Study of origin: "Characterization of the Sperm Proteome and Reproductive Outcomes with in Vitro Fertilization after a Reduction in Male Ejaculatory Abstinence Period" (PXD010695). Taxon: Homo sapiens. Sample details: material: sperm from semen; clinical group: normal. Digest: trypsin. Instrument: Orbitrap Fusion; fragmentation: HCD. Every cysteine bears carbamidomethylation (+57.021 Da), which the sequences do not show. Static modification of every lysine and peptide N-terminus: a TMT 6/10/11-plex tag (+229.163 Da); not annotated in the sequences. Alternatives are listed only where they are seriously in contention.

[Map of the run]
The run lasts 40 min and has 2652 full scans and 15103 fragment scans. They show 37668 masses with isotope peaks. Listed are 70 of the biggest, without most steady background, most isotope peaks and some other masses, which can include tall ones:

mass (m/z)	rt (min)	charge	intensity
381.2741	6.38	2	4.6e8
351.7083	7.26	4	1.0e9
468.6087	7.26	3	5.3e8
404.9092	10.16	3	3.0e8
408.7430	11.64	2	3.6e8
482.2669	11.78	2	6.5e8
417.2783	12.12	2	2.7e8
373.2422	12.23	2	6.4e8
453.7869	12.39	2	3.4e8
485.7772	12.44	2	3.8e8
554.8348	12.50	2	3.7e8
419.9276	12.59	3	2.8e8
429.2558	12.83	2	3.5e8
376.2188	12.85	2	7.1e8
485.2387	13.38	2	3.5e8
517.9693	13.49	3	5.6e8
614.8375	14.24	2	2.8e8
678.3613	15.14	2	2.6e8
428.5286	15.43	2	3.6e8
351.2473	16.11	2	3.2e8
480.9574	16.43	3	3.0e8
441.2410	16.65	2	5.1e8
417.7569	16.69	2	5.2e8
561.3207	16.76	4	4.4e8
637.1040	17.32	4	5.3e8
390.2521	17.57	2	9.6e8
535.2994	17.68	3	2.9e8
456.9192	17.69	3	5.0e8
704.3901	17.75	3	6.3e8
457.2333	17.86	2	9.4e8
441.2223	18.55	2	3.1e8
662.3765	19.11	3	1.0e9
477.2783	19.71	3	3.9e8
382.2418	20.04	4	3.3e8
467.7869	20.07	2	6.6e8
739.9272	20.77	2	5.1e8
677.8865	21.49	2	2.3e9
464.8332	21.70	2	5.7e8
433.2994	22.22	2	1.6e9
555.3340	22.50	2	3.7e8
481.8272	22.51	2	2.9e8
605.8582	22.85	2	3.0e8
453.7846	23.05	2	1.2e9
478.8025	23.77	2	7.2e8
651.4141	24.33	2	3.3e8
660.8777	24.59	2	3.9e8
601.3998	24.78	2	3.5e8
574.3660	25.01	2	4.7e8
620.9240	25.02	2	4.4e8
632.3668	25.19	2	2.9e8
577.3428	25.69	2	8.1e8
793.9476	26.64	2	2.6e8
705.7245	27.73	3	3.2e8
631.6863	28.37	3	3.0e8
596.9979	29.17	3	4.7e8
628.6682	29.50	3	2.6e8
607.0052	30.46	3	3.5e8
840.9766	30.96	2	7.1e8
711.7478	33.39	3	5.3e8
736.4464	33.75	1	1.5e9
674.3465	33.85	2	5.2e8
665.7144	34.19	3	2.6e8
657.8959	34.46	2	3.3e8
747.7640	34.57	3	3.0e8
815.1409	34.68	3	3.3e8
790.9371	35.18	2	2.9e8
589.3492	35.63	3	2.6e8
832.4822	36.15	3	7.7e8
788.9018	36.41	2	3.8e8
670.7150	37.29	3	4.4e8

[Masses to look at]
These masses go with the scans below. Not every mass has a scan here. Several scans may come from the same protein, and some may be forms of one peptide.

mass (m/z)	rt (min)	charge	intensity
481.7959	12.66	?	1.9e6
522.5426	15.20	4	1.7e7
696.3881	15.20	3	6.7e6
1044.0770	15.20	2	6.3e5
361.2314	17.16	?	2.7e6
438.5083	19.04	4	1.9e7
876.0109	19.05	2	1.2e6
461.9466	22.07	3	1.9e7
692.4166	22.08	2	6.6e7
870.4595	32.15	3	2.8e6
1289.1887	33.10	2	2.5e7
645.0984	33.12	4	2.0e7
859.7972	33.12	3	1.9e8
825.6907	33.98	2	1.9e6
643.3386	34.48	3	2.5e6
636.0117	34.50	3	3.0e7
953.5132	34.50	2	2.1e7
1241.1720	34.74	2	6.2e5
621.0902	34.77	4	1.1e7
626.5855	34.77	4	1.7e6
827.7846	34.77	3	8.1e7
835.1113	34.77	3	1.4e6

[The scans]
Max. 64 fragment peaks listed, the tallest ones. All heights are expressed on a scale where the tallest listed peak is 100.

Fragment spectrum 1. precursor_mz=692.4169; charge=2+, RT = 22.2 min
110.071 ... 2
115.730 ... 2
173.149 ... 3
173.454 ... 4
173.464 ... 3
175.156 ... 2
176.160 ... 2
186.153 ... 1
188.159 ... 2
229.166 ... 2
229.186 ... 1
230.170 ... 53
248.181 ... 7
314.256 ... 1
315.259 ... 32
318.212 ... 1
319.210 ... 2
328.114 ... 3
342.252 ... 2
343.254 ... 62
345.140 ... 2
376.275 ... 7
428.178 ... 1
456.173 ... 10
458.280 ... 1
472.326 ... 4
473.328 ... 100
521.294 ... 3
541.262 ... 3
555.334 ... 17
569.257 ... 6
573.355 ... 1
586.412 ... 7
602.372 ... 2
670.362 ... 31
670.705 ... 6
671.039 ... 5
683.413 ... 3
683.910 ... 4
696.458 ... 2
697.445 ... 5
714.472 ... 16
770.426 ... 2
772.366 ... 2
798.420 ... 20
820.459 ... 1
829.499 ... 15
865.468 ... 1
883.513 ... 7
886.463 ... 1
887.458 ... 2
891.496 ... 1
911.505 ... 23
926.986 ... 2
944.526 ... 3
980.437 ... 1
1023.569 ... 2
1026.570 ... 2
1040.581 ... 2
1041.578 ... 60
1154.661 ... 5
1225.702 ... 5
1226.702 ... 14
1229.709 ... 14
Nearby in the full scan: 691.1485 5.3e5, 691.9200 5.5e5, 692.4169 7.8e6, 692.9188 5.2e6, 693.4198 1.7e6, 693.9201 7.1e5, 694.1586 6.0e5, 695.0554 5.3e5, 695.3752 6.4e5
Peptide candidates:
* LPDDQIPK, probability 99%
Fragment matches:
tag ion 230.170
a1+ 315.259
int(PDD) 328.114
b1+ 343.254
y1+ 376.275
int(PDDQ) 456.173
y2+ 473.328
y7++ 521.294
b3+ 555.334
int(PDDQI) 569.257
y3+ 586.412
b4+ 670.362
precursor-H2O++ 683.413
precursor-NH3++ 683.910
y4-H2O+ 696.458
y4-NH3+ 697.445
y4+ 714.472
a5+ 770.426
b5+ 798.420
y5+ 829.499
a6+ 883.513
b6+ 911.505
y6+ 944.526
y7-H2O+ 1023.569
y7+ 1041.578

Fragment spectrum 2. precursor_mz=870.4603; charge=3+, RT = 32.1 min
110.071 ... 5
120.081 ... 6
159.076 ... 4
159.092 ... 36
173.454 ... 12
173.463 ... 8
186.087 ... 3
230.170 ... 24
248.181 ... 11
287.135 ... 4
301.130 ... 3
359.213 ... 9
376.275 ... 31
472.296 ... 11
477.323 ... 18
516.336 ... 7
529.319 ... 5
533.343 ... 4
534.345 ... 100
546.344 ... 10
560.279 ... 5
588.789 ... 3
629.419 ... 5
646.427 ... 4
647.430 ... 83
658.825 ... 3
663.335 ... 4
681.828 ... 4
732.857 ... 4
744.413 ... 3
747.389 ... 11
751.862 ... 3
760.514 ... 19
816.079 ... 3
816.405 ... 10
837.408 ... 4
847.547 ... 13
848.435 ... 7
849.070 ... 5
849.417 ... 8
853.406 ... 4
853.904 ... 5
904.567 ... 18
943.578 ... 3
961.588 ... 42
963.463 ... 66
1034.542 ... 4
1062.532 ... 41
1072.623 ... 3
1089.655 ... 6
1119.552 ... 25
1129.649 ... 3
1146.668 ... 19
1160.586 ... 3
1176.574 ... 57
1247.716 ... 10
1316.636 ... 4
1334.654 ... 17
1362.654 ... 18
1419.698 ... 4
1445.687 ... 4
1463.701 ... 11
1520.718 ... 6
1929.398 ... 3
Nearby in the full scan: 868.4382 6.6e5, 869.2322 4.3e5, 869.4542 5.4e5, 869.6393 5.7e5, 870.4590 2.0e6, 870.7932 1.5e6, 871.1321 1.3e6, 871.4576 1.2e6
Peptide candidates:
* EIGW(diox)TDVGGWTGQGGSILGTK, probability 90%
Fragment matches:
int(TG) 159.076
W immonium 159.092
int(GQ) 186.087
tag ion 230.170
int(TGQ) 287.135
int(GGW) 301.130
b1+ 359.213
y1+ 376.275
b2+ 472.296
y2+ 477.323
y3-H2O+ 516.336
b3+ 529.319
y3+ 534.345
y4-H2O+ 629.419
y4+ 647.430
b4+ 747.389
y5+ 760.514
y6+ 847.547
b5+ 848.435
y7+ 904.567
y8-H2O+ 943.578
y8+ 961.588
b6+ 963.463
a7+ 1034.542
b7+ 1062.532
y9-NH3+ 1072.623
y9+ 1089.655
b8+ 1119.552
y10-NH3+ 1129.649
y10+ 1146.668
b9+ 1176.574
y11+ 1247.716
a10+ 1334.654
b10+ 1362.654
b11-H2O+ 1445.687
b11+ 1463.701
b12+ 1520.718

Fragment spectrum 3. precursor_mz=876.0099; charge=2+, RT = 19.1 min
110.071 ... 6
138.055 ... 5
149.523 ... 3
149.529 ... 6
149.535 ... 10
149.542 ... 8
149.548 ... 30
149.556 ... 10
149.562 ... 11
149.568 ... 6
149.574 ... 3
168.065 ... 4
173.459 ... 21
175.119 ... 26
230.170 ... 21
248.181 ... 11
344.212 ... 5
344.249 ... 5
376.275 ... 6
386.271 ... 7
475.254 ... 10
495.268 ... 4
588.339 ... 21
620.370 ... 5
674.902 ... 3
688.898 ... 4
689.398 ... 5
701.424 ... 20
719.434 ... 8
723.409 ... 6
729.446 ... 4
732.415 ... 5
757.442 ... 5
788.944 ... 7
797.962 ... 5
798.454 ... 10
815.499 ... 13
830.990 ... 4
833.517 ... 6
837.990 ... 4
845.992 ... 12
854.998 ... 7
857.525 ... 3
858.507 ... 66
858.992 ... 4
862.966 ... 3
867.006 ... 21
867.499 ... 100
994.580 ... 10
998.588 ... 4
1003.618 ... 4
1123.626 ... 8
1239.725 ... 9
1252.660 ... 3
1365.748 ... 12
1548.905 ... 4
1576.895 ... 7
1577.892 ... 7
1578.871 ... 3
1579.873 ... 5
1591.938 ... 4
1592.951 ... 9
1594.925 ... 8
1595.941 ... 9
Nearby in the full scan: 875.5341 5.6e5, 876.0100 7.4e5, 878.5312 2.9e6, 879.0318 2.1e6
Peptide candidates:
* RLEELQLQHSLR, probability 99%
Fragment matches:
H immonium 110.071
y1+ 175.119
tag ion 230.170
b1+ 386.271
y4-NH3+ 495.268
b8++ 620.370
b9++ 688.898
b9++ isotope 689.398
b10-H2O++ 723.409
a4+ 729.446
b10++ 732.415
b4+ 757.442
b11++ 788.944
precursor-H2O++ 867.006
precursor-NH3++ 867.499
y8+ 994.580
b6+ 998.588
y9+ 1123.626
b8+ 1239.725
y10+ 1252.660
y11+ 1365.748
a11+ 1548.905
b11+ 1576.895
b11+ isotope 1577.892

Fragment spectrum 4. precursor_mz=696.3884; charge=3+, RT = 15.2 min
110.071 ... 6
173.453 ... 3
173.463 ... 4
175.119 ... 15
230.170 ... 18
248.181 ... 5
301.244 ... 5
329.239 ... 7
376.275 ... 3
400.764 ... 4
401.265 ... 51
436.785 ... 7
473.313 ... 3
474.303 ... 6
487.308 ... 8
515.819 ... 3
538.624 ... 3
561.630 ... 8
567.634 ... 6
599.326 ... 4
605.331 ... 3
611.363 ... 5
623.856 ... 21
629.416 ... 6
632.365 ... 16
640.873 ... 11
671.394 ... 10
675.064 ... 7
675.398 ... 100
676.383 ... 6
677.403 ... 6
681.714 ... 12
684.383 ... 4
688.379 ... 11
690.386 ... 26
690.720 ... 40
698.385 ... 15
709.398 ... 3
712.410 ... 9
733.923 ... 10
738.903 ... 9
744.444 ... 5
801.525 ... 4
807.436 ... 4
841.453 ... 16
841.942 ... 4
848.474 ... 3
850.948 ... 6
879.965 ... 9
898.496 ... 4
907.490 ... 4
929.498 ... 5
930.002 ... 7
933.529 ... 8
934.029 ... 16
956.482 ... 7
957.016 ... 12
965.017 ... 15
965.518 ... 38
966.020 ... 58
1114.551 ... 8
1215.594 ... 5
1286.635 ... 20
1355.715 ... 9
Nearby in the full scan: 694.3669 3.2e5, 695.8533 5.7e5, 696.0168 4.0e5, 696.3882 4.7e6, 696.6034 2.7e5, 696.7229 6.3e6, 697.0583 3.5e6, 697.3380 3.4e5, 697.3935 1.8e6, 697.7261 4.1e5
Peptide candidates:
* VKDATGTDETHSLVR, probability 99%
Fragment matches:
H immonium 110.071
y1+ 175.119
tag ion 230.170
a1+ 301.244
b1+ 329.239
b3++ 401.265
b4++ 436.785
y4+ 474.303
b5++ 487.308
b6++ 515.819
y5+ 611.363
b8++ 623.856
b9++ 688.379
precursor-H2O+++ 690.386
precursor-NH3+++ 690.720
y6+ 712.410
b10++ 738.903
b3+ 801.525
b11++ 807.436
y7+ 841.453
b12-H2O++ 841.942
b12++ 850.948
y14++ 879.965
b13++ 907.490
y8+ 956.482
b14++ 957.016
y10+ 1114.551
y11+ 1215.594
y12+ 1286.635

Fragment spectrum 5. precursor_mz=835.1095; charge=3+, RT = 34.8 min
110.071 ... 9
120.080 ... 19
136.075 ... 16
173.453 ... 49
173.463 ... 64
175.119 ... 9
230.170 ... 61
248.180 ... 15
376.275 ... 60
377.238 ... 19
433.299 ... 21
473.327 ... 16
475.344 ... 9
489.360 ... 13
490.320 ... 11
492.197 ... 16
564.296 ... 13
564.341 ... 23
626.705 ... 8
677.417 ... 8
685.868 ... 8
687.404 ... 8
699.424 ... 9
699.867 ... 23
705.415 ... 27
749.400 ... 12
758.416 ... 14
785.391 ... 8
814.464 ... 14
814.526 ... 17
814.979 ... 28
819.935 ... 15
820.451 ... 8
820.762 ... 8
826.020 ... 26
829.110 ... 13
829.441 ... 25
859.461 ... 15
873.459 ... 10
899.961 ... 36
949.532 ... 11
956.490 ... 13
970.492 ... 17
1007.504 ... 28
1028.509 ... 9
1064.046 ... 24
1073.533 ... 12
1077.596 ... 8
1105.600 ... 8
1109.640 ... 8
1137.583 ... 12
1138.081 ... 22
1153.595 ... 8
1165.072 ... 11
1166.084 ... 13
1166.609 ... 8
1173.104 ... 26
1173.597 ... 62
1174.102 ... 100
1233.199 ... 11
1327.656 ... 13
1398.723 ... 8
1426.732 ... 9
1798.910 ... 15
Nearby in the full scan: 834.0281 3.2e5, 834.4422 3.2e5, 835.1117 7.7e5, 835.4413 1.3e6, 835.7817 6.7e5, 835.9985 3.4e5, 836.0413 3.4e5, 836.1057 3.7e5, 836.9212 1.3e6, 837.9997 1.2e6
Peptide candidates:
* FLSQPFQVAEVFTGHMGK and a sodium ion in place of a proton (+21.982 Da), position not fixed by the fragments, probability 90%
Fragment matches:
H immonium 110.071
F immonium 120.080
tag ion 230.170
y1+ 376.275
b1+ 377.238
y2+ 433.299
b2+ 490.320
y3+ 564.341
a4+ 677.417
b4-H2O+ 687.404
b4+ 705.415
y5+ 758.416
precursor-H2O+++ 829.110
precursor-NH3+++ 829.441
y6+ 859.461
y14++ 899.961
b6+ 949.532
b15++ 970.492
y16++ 1007.504
y17++ 1064.046
b7+ 1077.596
y8+ 1105.600
y10+ 1327.656
b10+ 1398.723
y11+ 1426.732
y14+ 1798.910

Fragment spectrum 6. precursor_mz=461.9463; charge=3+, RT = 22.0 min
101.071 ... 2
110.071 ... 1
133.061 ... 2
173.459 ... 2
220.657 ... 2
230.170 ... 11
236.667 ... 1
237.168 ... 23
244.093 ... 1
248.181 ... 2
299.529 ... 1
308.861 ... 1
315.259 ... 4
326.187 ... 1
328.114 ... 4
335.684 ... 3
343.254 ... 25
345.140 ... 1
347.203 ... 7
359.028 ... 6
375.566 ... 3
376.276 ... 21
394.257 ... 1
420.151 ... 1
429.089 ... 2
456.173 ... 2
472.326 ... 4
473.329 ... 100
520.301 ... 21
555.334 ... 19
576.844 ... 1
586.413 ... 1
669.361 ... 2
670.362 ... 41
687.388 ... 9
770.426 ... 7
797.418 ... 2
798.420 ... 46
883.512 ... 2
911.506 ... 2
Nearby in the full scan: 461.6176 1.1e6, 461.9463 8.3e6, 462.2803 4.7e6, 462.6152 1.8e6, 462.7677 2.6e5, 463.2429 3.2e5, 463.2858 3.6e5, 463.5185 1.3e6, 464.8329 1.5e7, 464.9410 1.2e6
The same neutral mass as scan 1, in a different charge state and at about the same time. Recurring here: that scan's b1+, b3+, b4+, b5+, b6+, y1+, y2+ and y3+.
Peptide candidates:
* LPDDQIPK, probability 99%
Fragment matches:
Q immonium 101.071
tag ion 230.170
y2++ 237.168
int(DQ) 244.093
a1+ 315.259
int(PDD) 328.114
b1+ 343.254
y1+ 376.276
int(PDDQ) 456.173
y2+ 473.329
b3+ 555.334
y3+ 586.413
b4+ 670.362
a5+ 770.426
b5+ 798.420
a6+ 883.512
b6+ 911.506

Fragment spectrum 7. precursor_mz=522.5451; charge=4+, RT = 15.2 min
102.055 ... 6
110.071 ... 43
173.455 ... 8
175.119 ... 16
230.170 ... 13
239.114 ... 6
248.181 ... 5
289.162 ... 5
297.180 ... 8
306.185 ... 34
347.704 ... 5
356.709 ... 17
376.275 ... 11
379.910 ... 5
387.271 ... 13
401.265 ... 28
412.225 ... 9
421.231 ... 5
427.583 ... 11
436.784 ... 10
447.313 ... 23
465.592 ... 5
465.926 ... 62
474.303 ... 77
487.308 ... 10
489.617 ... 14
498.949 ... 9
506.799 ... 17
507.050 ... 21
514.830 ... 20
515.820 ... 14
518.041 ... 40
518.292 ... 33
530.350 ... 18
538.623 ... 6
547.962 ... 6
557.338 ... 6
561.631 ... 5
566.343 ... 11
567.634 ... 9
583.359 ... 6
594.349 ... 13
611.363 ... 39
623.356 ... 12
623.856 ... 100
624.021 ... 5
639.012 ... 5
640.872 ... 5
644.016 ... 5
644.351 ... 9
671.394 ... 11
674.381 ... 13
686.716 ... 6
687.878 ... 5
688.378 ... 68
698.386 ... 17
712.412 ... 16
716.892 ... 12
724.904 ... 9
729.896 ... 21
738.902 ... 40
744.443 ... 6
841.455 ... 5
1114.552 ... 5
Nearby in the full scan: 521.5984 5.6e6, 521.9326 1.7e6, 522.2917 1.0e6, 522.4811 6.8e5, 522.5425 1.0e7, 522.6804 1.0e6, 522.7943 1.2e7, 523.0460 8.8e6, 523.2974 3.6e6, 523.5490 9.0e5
The same neutral mass as scan 4, in a different charge state and at about the same time. The peaks in common include scan 4's b9++, b10++, y1+, y4+, y5+, y6+, y7+ and y10+.
Peptide candidates:
* VKDATGTDETHSLVR, probability 99%
Fragment matches:
E immonium 102.055
H immonium 110.071
y1+ 175.119
tag ion 230.170
int(TH) 239.114
y5-H2O++ 297.180
y5++ 306.185
y6-H2O++ 347.704
y6++ 356.709
y3+ 387.271
b3++ 401.265
y7-H2O++ 412.225
y7++ 421.231
b4++ 436.784
y4+ 474.303
b5++ 487.308
b6++ 515.820
precursor-H2O++++ 518.041
precursor-NH3++++ 518.292
b11+++ 538.623
b7-H2O++ 557.338
b7++ 566.343
b12+++ 567.634
y5+ 611.363
b8++ 623.856
b9++ 688.378
y6+ 712.412
b10-H2O++ 729.896
b10++ 738.902
y7+ 841.455
y10+ 1114.552

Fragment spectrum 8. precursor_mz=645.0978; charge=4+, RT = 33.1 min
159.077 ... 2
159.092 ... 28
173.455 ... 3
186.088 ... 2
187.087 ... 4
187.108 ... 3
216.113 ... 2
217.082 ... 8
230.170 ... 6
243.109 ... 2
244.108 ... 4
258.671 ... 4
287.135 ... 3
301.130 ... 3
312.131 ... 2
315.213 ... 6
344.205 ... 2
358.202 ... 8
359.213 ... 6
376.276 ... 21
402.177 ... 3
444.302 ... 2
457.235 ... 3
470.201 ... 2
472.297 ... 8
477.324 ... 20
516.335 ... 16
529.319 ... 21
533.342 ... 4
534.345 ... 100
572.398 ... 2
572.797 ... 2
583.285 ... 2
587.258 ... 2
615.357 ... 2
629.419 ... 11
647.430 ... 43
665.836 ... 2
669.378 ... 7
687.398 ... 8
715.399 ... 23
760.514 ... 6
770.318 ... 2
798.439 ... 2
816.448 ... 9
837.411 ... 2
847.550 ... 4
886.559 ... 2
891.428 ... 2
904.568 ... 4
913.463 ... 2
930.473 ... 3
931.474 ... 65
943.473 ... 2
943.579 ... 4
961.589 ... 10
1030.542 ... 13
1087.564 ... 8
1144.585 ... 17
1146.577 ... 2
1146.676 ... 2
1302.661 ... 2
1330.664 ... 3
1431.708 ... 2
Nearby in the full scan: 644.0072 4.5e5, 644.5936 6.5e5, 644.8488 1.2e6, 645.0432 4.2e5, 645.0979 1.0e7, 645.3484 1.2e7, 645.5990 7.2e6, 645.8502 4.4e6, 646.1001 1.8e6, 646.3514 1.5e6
Against scan 2, this peptide measures about 32.00 Da lighter. Recurring here: scan 2's y2+, y3+, y4+, y5+, y6+, y7+, y8+ and y10+. Moved by the same mass: that scan's b4+ to 715.399, b5+ to 816.448, b6+ to 931.474, b7+ to 1030.542, b8+ to 1087.564.
Peptide candidates:
* EIGWTDVGGWTGQGGSILGTK, probability 99%
Fragment matches:
int(TG) 159.077
W immonium 159.092
int(GQ) 186.088
int(GW-CO) 216.113
int(TD) 217.082
tag ion 230.170
int(GQG) 243.109
int(GW) 244.108
y3-H2O++ 258.671
int(TGQ) 287.135
int(GGW) 301.130
y4-H2O++ 315.213
b1+ 359.213
y1+ 376.276
int(GGWT) 402.177
a2+ 444.302
b2+ 472.297
y2+ 477.324
y3-H2O+ 516.335
b3+ 529.319
y3+ 534.345
y11-H2O++ 615.357
y4-H2O+ 629.419
y4+ 647.430
b4+ 715.399
y5+ 760.514
b5-H2O+ 798.439
b5+ 816.448
y6+ 847.550
y7-H2O+ 886.559
y7+ 904.568
b6-H2O+ 913.463
b6+ 931.474
y8-H2O+ 943.579
y8+ 961.589
b7+ 1030.542
b8+ 1087.564
b9+ 1144.585
y10+ 1146.676
a10+ 1302.661
b10+ 1330.664
b11+ 1431.708

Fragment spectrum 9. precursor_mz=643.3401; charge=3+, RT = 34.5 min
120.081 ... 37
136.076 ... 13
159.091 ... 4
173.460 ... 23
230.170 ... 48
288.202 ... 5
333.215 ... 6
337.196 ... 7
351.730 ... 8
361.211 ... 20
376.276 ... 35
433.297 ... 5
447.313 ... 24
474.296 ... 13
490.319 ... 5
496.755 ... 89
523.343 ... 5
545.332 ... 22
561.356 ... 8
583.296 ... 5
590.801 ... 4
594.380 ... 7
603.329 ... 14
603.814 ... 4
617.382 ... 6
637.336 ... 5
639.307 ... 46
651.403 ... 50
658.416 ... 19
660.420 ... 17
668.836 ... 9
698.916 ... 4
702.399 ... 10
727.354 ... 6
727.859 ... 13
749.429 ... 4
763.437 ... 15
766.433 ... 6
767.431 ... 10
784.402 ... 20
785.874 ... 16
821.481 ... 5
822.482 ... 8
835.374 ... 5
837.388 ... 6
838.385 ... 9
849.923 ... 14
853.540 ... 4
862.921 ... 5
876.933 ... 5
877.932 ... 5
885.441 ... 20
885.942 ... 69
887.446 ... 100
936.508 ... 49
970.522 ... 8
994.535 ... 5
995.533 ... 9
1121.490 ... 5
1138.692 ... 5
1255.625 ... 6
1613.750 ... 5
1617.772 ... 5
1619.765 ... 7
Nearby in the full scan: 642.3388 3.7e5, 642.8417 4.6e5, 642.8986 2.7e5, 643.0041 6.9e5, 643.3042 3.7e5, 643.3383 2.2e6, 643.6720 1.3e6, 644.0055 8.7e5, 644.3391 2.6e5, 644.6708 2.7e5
Peptide candidates:
* MLAIYDGFDGFAK + a sodium ion in place of a proton (+21.982 Da) (site open), probability 90%
Fragment matches:
F immonium 120.081
Y immonium 136.076
tag ion 230.170
a1+ 333.215
b1+ 361.211
y1+ 376.276
y2+ 447.313
b2+ 474.296
y7++ 496.755
b3+ 545.332
y3+ 594.380
precursor-H2O+++ 637.336
y4+ 651.403
b4+ 658.416
y11++ 727.859
y12++ 784.402
b5+ 821.481
b6+ 936.508

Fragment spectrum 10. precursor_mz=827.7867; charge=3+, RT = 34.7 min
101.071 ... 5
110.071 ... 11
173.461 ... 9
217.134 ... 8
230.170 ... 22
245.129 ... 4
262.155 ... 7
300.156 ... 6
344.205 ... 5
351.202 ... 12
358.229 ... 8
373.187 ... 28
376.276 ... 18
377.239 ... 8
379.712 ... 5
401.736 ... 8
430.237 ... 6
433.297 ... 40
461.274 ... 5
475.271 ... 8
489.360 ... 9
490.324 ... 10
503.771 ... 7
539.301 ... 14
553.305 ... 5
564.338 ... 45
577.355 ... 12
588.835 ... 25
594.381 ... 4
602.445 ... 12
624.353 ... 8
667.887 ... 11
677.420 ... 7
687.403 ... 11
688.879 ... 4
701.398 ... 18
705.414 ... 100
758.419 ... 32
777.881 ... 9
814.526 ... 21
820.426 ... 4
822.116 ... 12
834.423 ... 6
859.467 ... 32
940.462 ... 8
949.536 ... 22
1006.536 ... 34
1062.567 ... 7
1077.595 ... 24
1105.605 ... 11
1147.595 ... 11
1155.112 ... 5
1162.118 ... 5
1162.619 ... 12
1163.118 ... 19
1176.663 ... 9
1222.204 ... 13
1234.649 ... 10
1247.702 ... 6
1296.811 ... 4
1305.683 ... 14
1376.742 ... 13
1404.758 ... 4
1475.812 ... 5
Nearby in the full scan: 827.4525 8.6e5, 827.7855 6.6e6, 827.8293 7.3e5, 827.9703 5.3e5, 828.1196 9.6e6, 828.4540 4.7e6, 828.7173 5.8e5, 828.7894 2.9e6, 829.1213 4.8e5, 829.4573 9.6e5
Against scan 5, this peptide measures about 21.97 Da lighter. Shared peaks include that scan's b6+, b7+, y1+, y2+, y3+, y5+, y6+ and y8+. Moved by the same mass: scan 5's b10+ to 1376.742, y10+ to 1305.683, y11+ to 1404.758.
Peptide candidates:
* FLSQPFQVAEVFTGHMGK, probability 99%
Fragment matches:
Q immonium 101.071
H immonium 110.071
int(PF-CO) 217.134
tag ion 230.170
int(PF) 245.129
int(VAE) 300.156
y4++ 351.202
int(QPF) 373.187
y1+ 376.276
b1+ 377.239
y5++ 379.712
y6++ 430.237
y2+ 433.297
b2+ 490.324
y7++ 503.771
y8++ 553.305
y3+ 564.338
b3+ 577.355
a4+ 677.420
b4-H2O+ 687.403
y4+ 701.398
b4+ 705.414
y5+ 758.419
precursor-NH3+++ 822.116
y6+ 859.467
b6+ 949.536
y7+ 1006.536
b7+ 1077.595
y8+ 1105.605
b8+ 1176.663
y9+ 1234.649
b9+ 1247.702
y10+ 1305.683
b10+ 1376.742
y11+ 1404.758
b11+ 1475.812

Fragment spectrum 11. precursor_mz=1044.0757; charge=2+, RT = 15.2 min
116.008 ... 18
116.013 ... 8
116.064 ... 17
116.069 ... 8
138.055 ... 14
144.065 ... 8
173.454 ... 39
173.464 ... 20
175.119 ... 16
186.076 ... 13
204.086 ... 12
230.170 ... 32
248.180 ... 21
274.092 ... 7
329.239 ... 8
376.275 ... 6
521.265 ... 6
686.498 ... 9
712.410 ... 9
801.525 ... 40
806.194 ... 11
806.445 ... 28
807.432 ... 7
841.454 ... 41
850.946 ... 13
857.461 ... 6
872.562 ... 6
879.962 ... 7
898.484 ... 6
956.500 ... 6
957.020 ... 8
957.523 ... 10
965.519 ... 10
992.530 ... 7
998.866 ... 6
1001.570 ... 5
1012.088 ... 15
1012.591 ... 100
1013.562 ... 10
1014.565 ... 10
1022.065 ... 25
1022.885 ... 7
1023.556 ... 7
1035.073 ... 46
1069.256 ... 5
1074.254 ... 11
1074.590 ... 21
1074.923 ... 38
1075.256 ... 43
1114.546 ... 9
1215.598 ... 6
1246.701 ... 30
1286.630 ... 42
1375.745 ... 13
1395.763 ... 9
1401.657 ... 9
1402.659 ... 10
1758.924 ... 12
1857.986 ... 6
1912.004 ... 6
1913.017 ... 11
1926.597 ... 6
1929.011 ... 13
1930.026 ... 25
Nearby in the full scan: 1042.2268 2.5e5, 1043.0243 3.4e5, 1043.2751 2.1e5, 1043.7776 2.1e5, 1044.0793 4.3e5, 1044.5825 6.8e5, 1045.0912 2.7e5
Same neutral mass as scan 4, in a different charge state and at about the same time. Shared peaks include scan 4's b14++, y1+, y6+, y7+, y10+, y11+, y12+ and y14++.
Peptide candidates:
* VKDATGTDETHSLVR, probability 99%
Fragment matches:
y1+ 175.119
tag ion 230.170
b1+ 329.239
b2+ 686.498
y6+ 712.410
b3+ 801.525
b11++ 807.432
y7+ 841.454
b12++ 850.946
b4+ 872.562
y14++ 879.962
b13-H2O++ 898.484
b14++ 957.020
b14++ isotope 957.523
precursor-H2O++ 1035.073
y10+ 1114.546
y11+ 1215.598
b8+ 1246.701
y12+ 1286.630
b9+ 1375.745
y13+ 1401.657
y13+ isotope 1402.659
y14+ 1758.924

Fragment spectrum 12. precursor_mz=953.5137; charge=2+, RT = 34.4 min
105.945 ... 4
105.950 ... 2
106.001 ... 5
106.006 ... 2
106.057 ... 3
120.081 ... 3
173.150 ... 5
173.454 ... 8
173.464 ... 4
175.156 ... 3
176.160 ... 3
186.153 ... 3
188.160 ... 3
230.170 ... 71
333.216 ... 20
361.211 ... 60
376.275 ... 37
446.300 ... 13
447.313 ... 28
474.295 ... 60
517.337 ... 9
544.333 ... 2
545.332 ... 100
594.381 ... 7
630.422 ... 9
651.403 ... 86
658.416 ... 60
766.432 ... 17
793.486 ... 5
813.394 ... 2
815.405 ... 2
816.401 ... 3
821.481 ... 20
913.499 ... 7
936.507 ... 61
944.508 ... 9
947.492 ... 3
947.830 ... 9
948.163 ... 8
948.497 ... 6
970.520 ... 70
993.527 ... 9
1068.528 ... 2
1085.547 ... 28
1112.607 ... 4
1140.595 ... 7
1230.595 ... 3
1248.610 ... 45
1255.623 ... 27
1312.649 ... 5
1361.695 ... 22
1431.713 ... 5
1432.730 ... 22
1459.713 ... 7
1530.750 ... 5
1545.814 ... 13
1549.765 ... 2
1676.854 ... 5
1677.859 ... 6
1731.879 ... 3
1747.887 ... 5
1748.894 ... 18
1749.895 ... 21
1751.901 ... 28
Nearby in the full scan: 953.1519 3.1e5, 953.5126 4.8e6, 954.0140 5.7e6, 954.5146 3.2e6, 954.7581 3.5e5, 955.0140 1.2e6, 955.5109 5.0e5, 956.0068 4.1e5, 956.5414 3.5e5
Compared with scan 9, this peptide measures about 21.99 Da lighter. The peaks in common include scan 9's b3+, b4+, b5+, b6+, y1+, y2+, y3+ and y4+.
Peptide candidates:
* MLAIYDGFDGFAK, probability 99%
Fragment matches:
F immonium 120.081
tag ion 230.170
a1+ 333.216
b1+ 361.211
y1+ 376.275
a2+ 446.300
y2+ 447.313
b2+ 474.295
a3+ 517.337
b3+ 545.332
y3+ 594.381
a4+ 630.422
y4+ 651.403
b4+ 658.416
y5+ 766.432
a5+ 793.486
b5+ 821.481
y6+ 913.499
b6+ 936.507
precursor-H2O++ 944.508
y7+ 970.520
b7+ 993.527
y8-NH3+ 1068.528
y8+ 1085.547
a8+ 1112.607
b8+ 1140.595
y9-H2O+ 1230.595
y9+ 1248.610
b9+ 1255.623
b10+ 1312.649
y10+ 1361.695
a11+ 1431.713
y11+ 1432.730
b11+ 1459.713
b12+ 1530.750
y12+ 1545.814

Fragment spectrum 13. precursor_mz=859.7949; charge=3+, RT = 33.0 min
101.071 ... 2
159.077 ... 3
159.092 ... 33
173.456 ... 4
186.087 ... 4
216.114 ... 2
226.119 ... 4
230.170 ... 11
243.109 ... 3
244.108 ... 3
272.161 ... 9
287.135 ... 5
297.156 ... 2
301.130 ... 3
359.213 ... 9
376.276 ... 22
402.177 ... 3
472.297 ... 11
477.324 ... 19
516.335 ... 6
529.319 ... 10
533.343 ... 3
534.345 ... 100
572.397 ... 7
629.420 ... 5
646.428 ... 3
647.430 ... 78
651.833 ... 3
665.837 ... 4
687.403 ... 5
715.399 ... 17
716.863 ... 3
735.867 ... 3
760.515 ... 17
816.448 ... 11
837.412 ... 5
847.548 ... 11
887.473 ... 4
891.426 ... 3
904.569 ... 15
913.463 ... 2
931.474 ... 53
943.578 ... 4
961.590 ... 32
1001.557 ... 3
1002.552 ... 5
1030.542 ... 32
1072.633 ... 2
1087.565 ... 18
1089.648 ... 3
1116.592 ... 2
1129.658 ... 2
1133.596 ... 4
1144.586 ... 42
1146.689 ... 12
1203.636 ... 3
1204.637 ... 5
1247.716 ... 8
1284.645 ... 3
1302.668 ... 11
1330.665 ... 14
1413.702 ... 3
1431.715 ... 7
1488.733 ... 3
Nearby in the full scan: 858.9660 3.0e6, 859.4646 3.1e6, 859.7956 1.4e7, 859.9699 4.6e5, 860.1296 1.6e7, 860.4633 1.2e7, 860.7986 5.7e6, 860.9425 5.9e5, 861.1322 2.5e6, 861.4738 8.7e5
Same neutral mass as scan 8, in a different charge state and at about the same time. Recurring here: that scan's y1+, y2+, y3+, y4+, y5+, y6+, y7+ and y8+.
Peptide candidates:
* EIGWTDVGGWTGQGGSILGTK, probability 99%
Fragment matches:
Q immonium 101.071
int(TG) 159.077
W immonium 159.092
int(GQ) 186.087
int(GW-CO) 216.114
tag ion 230.170
int(GQG) 243.109
int(GW) 244.108
int(LGT) 272.161
int(TGQ) 287.135
int(GGW) 301.130
b1+ 359.213
y1+ 376.276
int(GGWT) 402.177
b2+ 472.297
y2+ 477.324
y3-H2O+ 516.335
b3+ 529.319
y3+ 534.345
y4-H2O+ 629.420
y4+ 647.430
a4+ 687.403
b4+ 715.399
y5+ 760.515
b5+ 816.448
y6+ 847.548
y7+ 904.569
b6-H2O+ 913.463
b6+ 931.474
y8-H2O+ 943.578
y8+ 961.590
a7+ 1002.552
b7+ 1030.542
b8+ 1087.565
y9+ 1089.648
a9+ 1116.592
b9+ 1144.586
y11+ 1247.716
a10+ 1302.668
b10+ 1330.665
b11-H2O+ 1413.702
b11+ 1431.715
b12+ 1488.733

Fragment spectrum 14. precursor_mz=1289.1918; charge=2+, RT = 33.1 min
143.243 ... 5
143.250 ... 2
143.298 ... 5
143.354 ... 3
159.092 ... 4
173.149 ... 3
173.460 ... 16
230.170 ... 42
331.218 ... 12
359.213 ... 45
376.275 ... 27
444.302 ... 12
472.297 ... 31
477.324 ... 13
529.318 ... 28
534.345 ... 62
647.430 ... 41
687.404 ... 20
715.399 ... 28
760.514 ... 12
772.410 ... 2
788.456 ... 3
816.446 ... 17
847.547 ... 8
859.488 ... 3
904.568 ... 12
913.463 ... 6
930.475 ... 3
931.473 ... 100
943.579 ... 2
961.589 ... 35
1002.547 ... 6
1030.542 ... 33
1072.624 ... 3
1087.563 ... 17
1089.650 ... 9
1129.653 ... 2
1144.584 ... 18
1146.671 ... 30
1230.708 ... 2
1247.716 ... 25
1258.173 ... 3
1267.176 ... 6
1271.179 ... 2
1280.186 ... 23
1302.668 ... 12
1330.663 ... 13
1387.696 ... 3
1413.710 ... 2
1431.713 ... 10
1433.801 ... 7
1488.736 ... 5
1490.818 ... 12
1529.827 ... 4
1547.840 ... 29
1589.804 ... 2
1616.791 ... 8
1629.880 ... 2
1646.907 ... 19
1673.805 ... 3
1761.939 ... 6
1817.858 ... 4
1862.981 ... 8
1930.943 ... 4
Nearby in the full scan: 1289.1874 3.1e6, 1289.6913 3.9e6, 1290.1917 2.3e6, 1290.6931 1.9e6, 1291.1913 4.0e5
The same neutral mass as scan 13, at another charge and at about the same time. Recurring here: scan 13's y3+, y4+, y5+, y6+, y7+, y8+, y9+ and y11+.
Peptide candidates:
* EIGWTDVGGWTGQGGSILGTK, probability 99%
Fragment matches:
W immonium 159.092
tag ion 230.170
a1+ 331.218
b1+ 359.213
y1+ 376.275
a2+ 444.302
b2+ 472.297
y2+ 477.324
b3+ 529.318
y3+ 534.345
y4+ 647.430
a4+ 687.404
b4+ 715.399
y5+ 760.514
a5+ 788.456
b5+ 816.446
y6+ 847.547
y7+ 904.568
b6-H2O+ 913.463
b6+ 931.473
y8-H2O+ 943.579
y8+ 961.589
a7+ 1002.547
b7+ 1030.542
y9-NH3+ 1072.624
b8+ 1087.563
y9+ 1089.650
b9+ 1144.584
y10+ 1146.671
y11+ 1247.716
precursor-H2O++ 1280.186
a10+ 1302.668
b10+ 1330.663
b11-H2O+ 1413.710
b11+ 1431.713
y12+ 1433.801
b12+ 1488.736
y13+ 1490.818
y14-H2O+ 1529.827
y14+ 1547.840
b13+ 1616.791
y15-NH3+ 1629.880
y15+ 1646.907
b14+ 1673.805
y16+ 1761.939
b16+ 1817.858
y17+ 1862.981
b17+ 1930.943

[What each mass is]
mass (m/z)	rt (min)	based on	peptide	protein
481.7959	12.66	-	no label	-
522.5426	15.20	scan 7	VKDATGTDETHSLVR	ODAD3
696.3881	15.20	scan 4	VKDATGTDETHSLVR	ODAD3
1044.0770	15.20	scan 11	VKDATGTDETHSLVR	ODAD3
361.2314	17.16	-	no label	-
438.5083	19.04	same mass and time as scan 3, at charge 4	RLEELQLQHSLR	ODAD3
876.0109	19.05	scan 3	RLEELQLQHSLR	ODAD3
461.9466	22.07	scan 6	LPDDQIPK	PFKP
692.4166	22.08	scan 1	LPDDQIPK	PFKP
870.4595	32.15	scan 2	EIGW(diox)TDVGGWTGQGGSILGTK	PFKP
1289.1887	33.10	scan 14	EIGWTDVGGWTGQGGSILGTK	PFKP
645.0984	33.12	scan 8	EIGWTDVGGWTGQGGSILGTK	PFKP
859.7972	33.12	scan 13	EIGWTDVGGWTGQGGSILGTK	PFKP
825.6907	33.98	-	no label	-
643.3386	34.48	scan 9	MLAIYDGFDGFAK with a sodium ion in place of a proton (+21.982 Da); the site is not settled	PFKP
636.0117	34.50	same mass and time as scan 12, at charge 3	MLAIYDGFDGFAK	PFKP
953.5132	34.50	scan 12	MLAIYDGFDGFAK	PFKP
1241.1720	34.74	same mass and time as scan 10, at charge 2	FLSQPFQVAEVFTGHMGK	ATP5F1B
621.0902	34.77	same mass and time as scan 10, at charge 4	FLSQPFQVAEVFTGHMGK	ATP5F1B
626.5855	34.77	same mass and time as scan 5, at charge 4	FLSQPFQVAEVFTGHMGK plus a sodium ion in place of a proton (+21.982 Da), site not determined	ATP5F1B
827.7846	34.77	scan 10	FLSQPFQVAEVFTGHMGK	ATP5F1B
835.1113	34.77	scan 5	FLSQPFQVAEVFTGHMGK and a sodium ion in place of a proton (+21.982 Da), position not fixed by the fragments	ATP5F1B

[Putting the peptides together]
- Scans 1, 2, 6, 8, 9, 12, 13 and 14: 3 peptides of ATP-dependent 6-phosphofructokinase, platelet type (PFKP, Q01813). These scans cover residues 401-408, 443-455 and 460-480 of its 784 residues.
- Scans 3, 4, 7 and 11: 2 peptides of Outer dynein arm-docking complex subunit 3 (ODAD3, A5D8V7). These scans cover residues 177-188 and 362-376 of its 595 residues.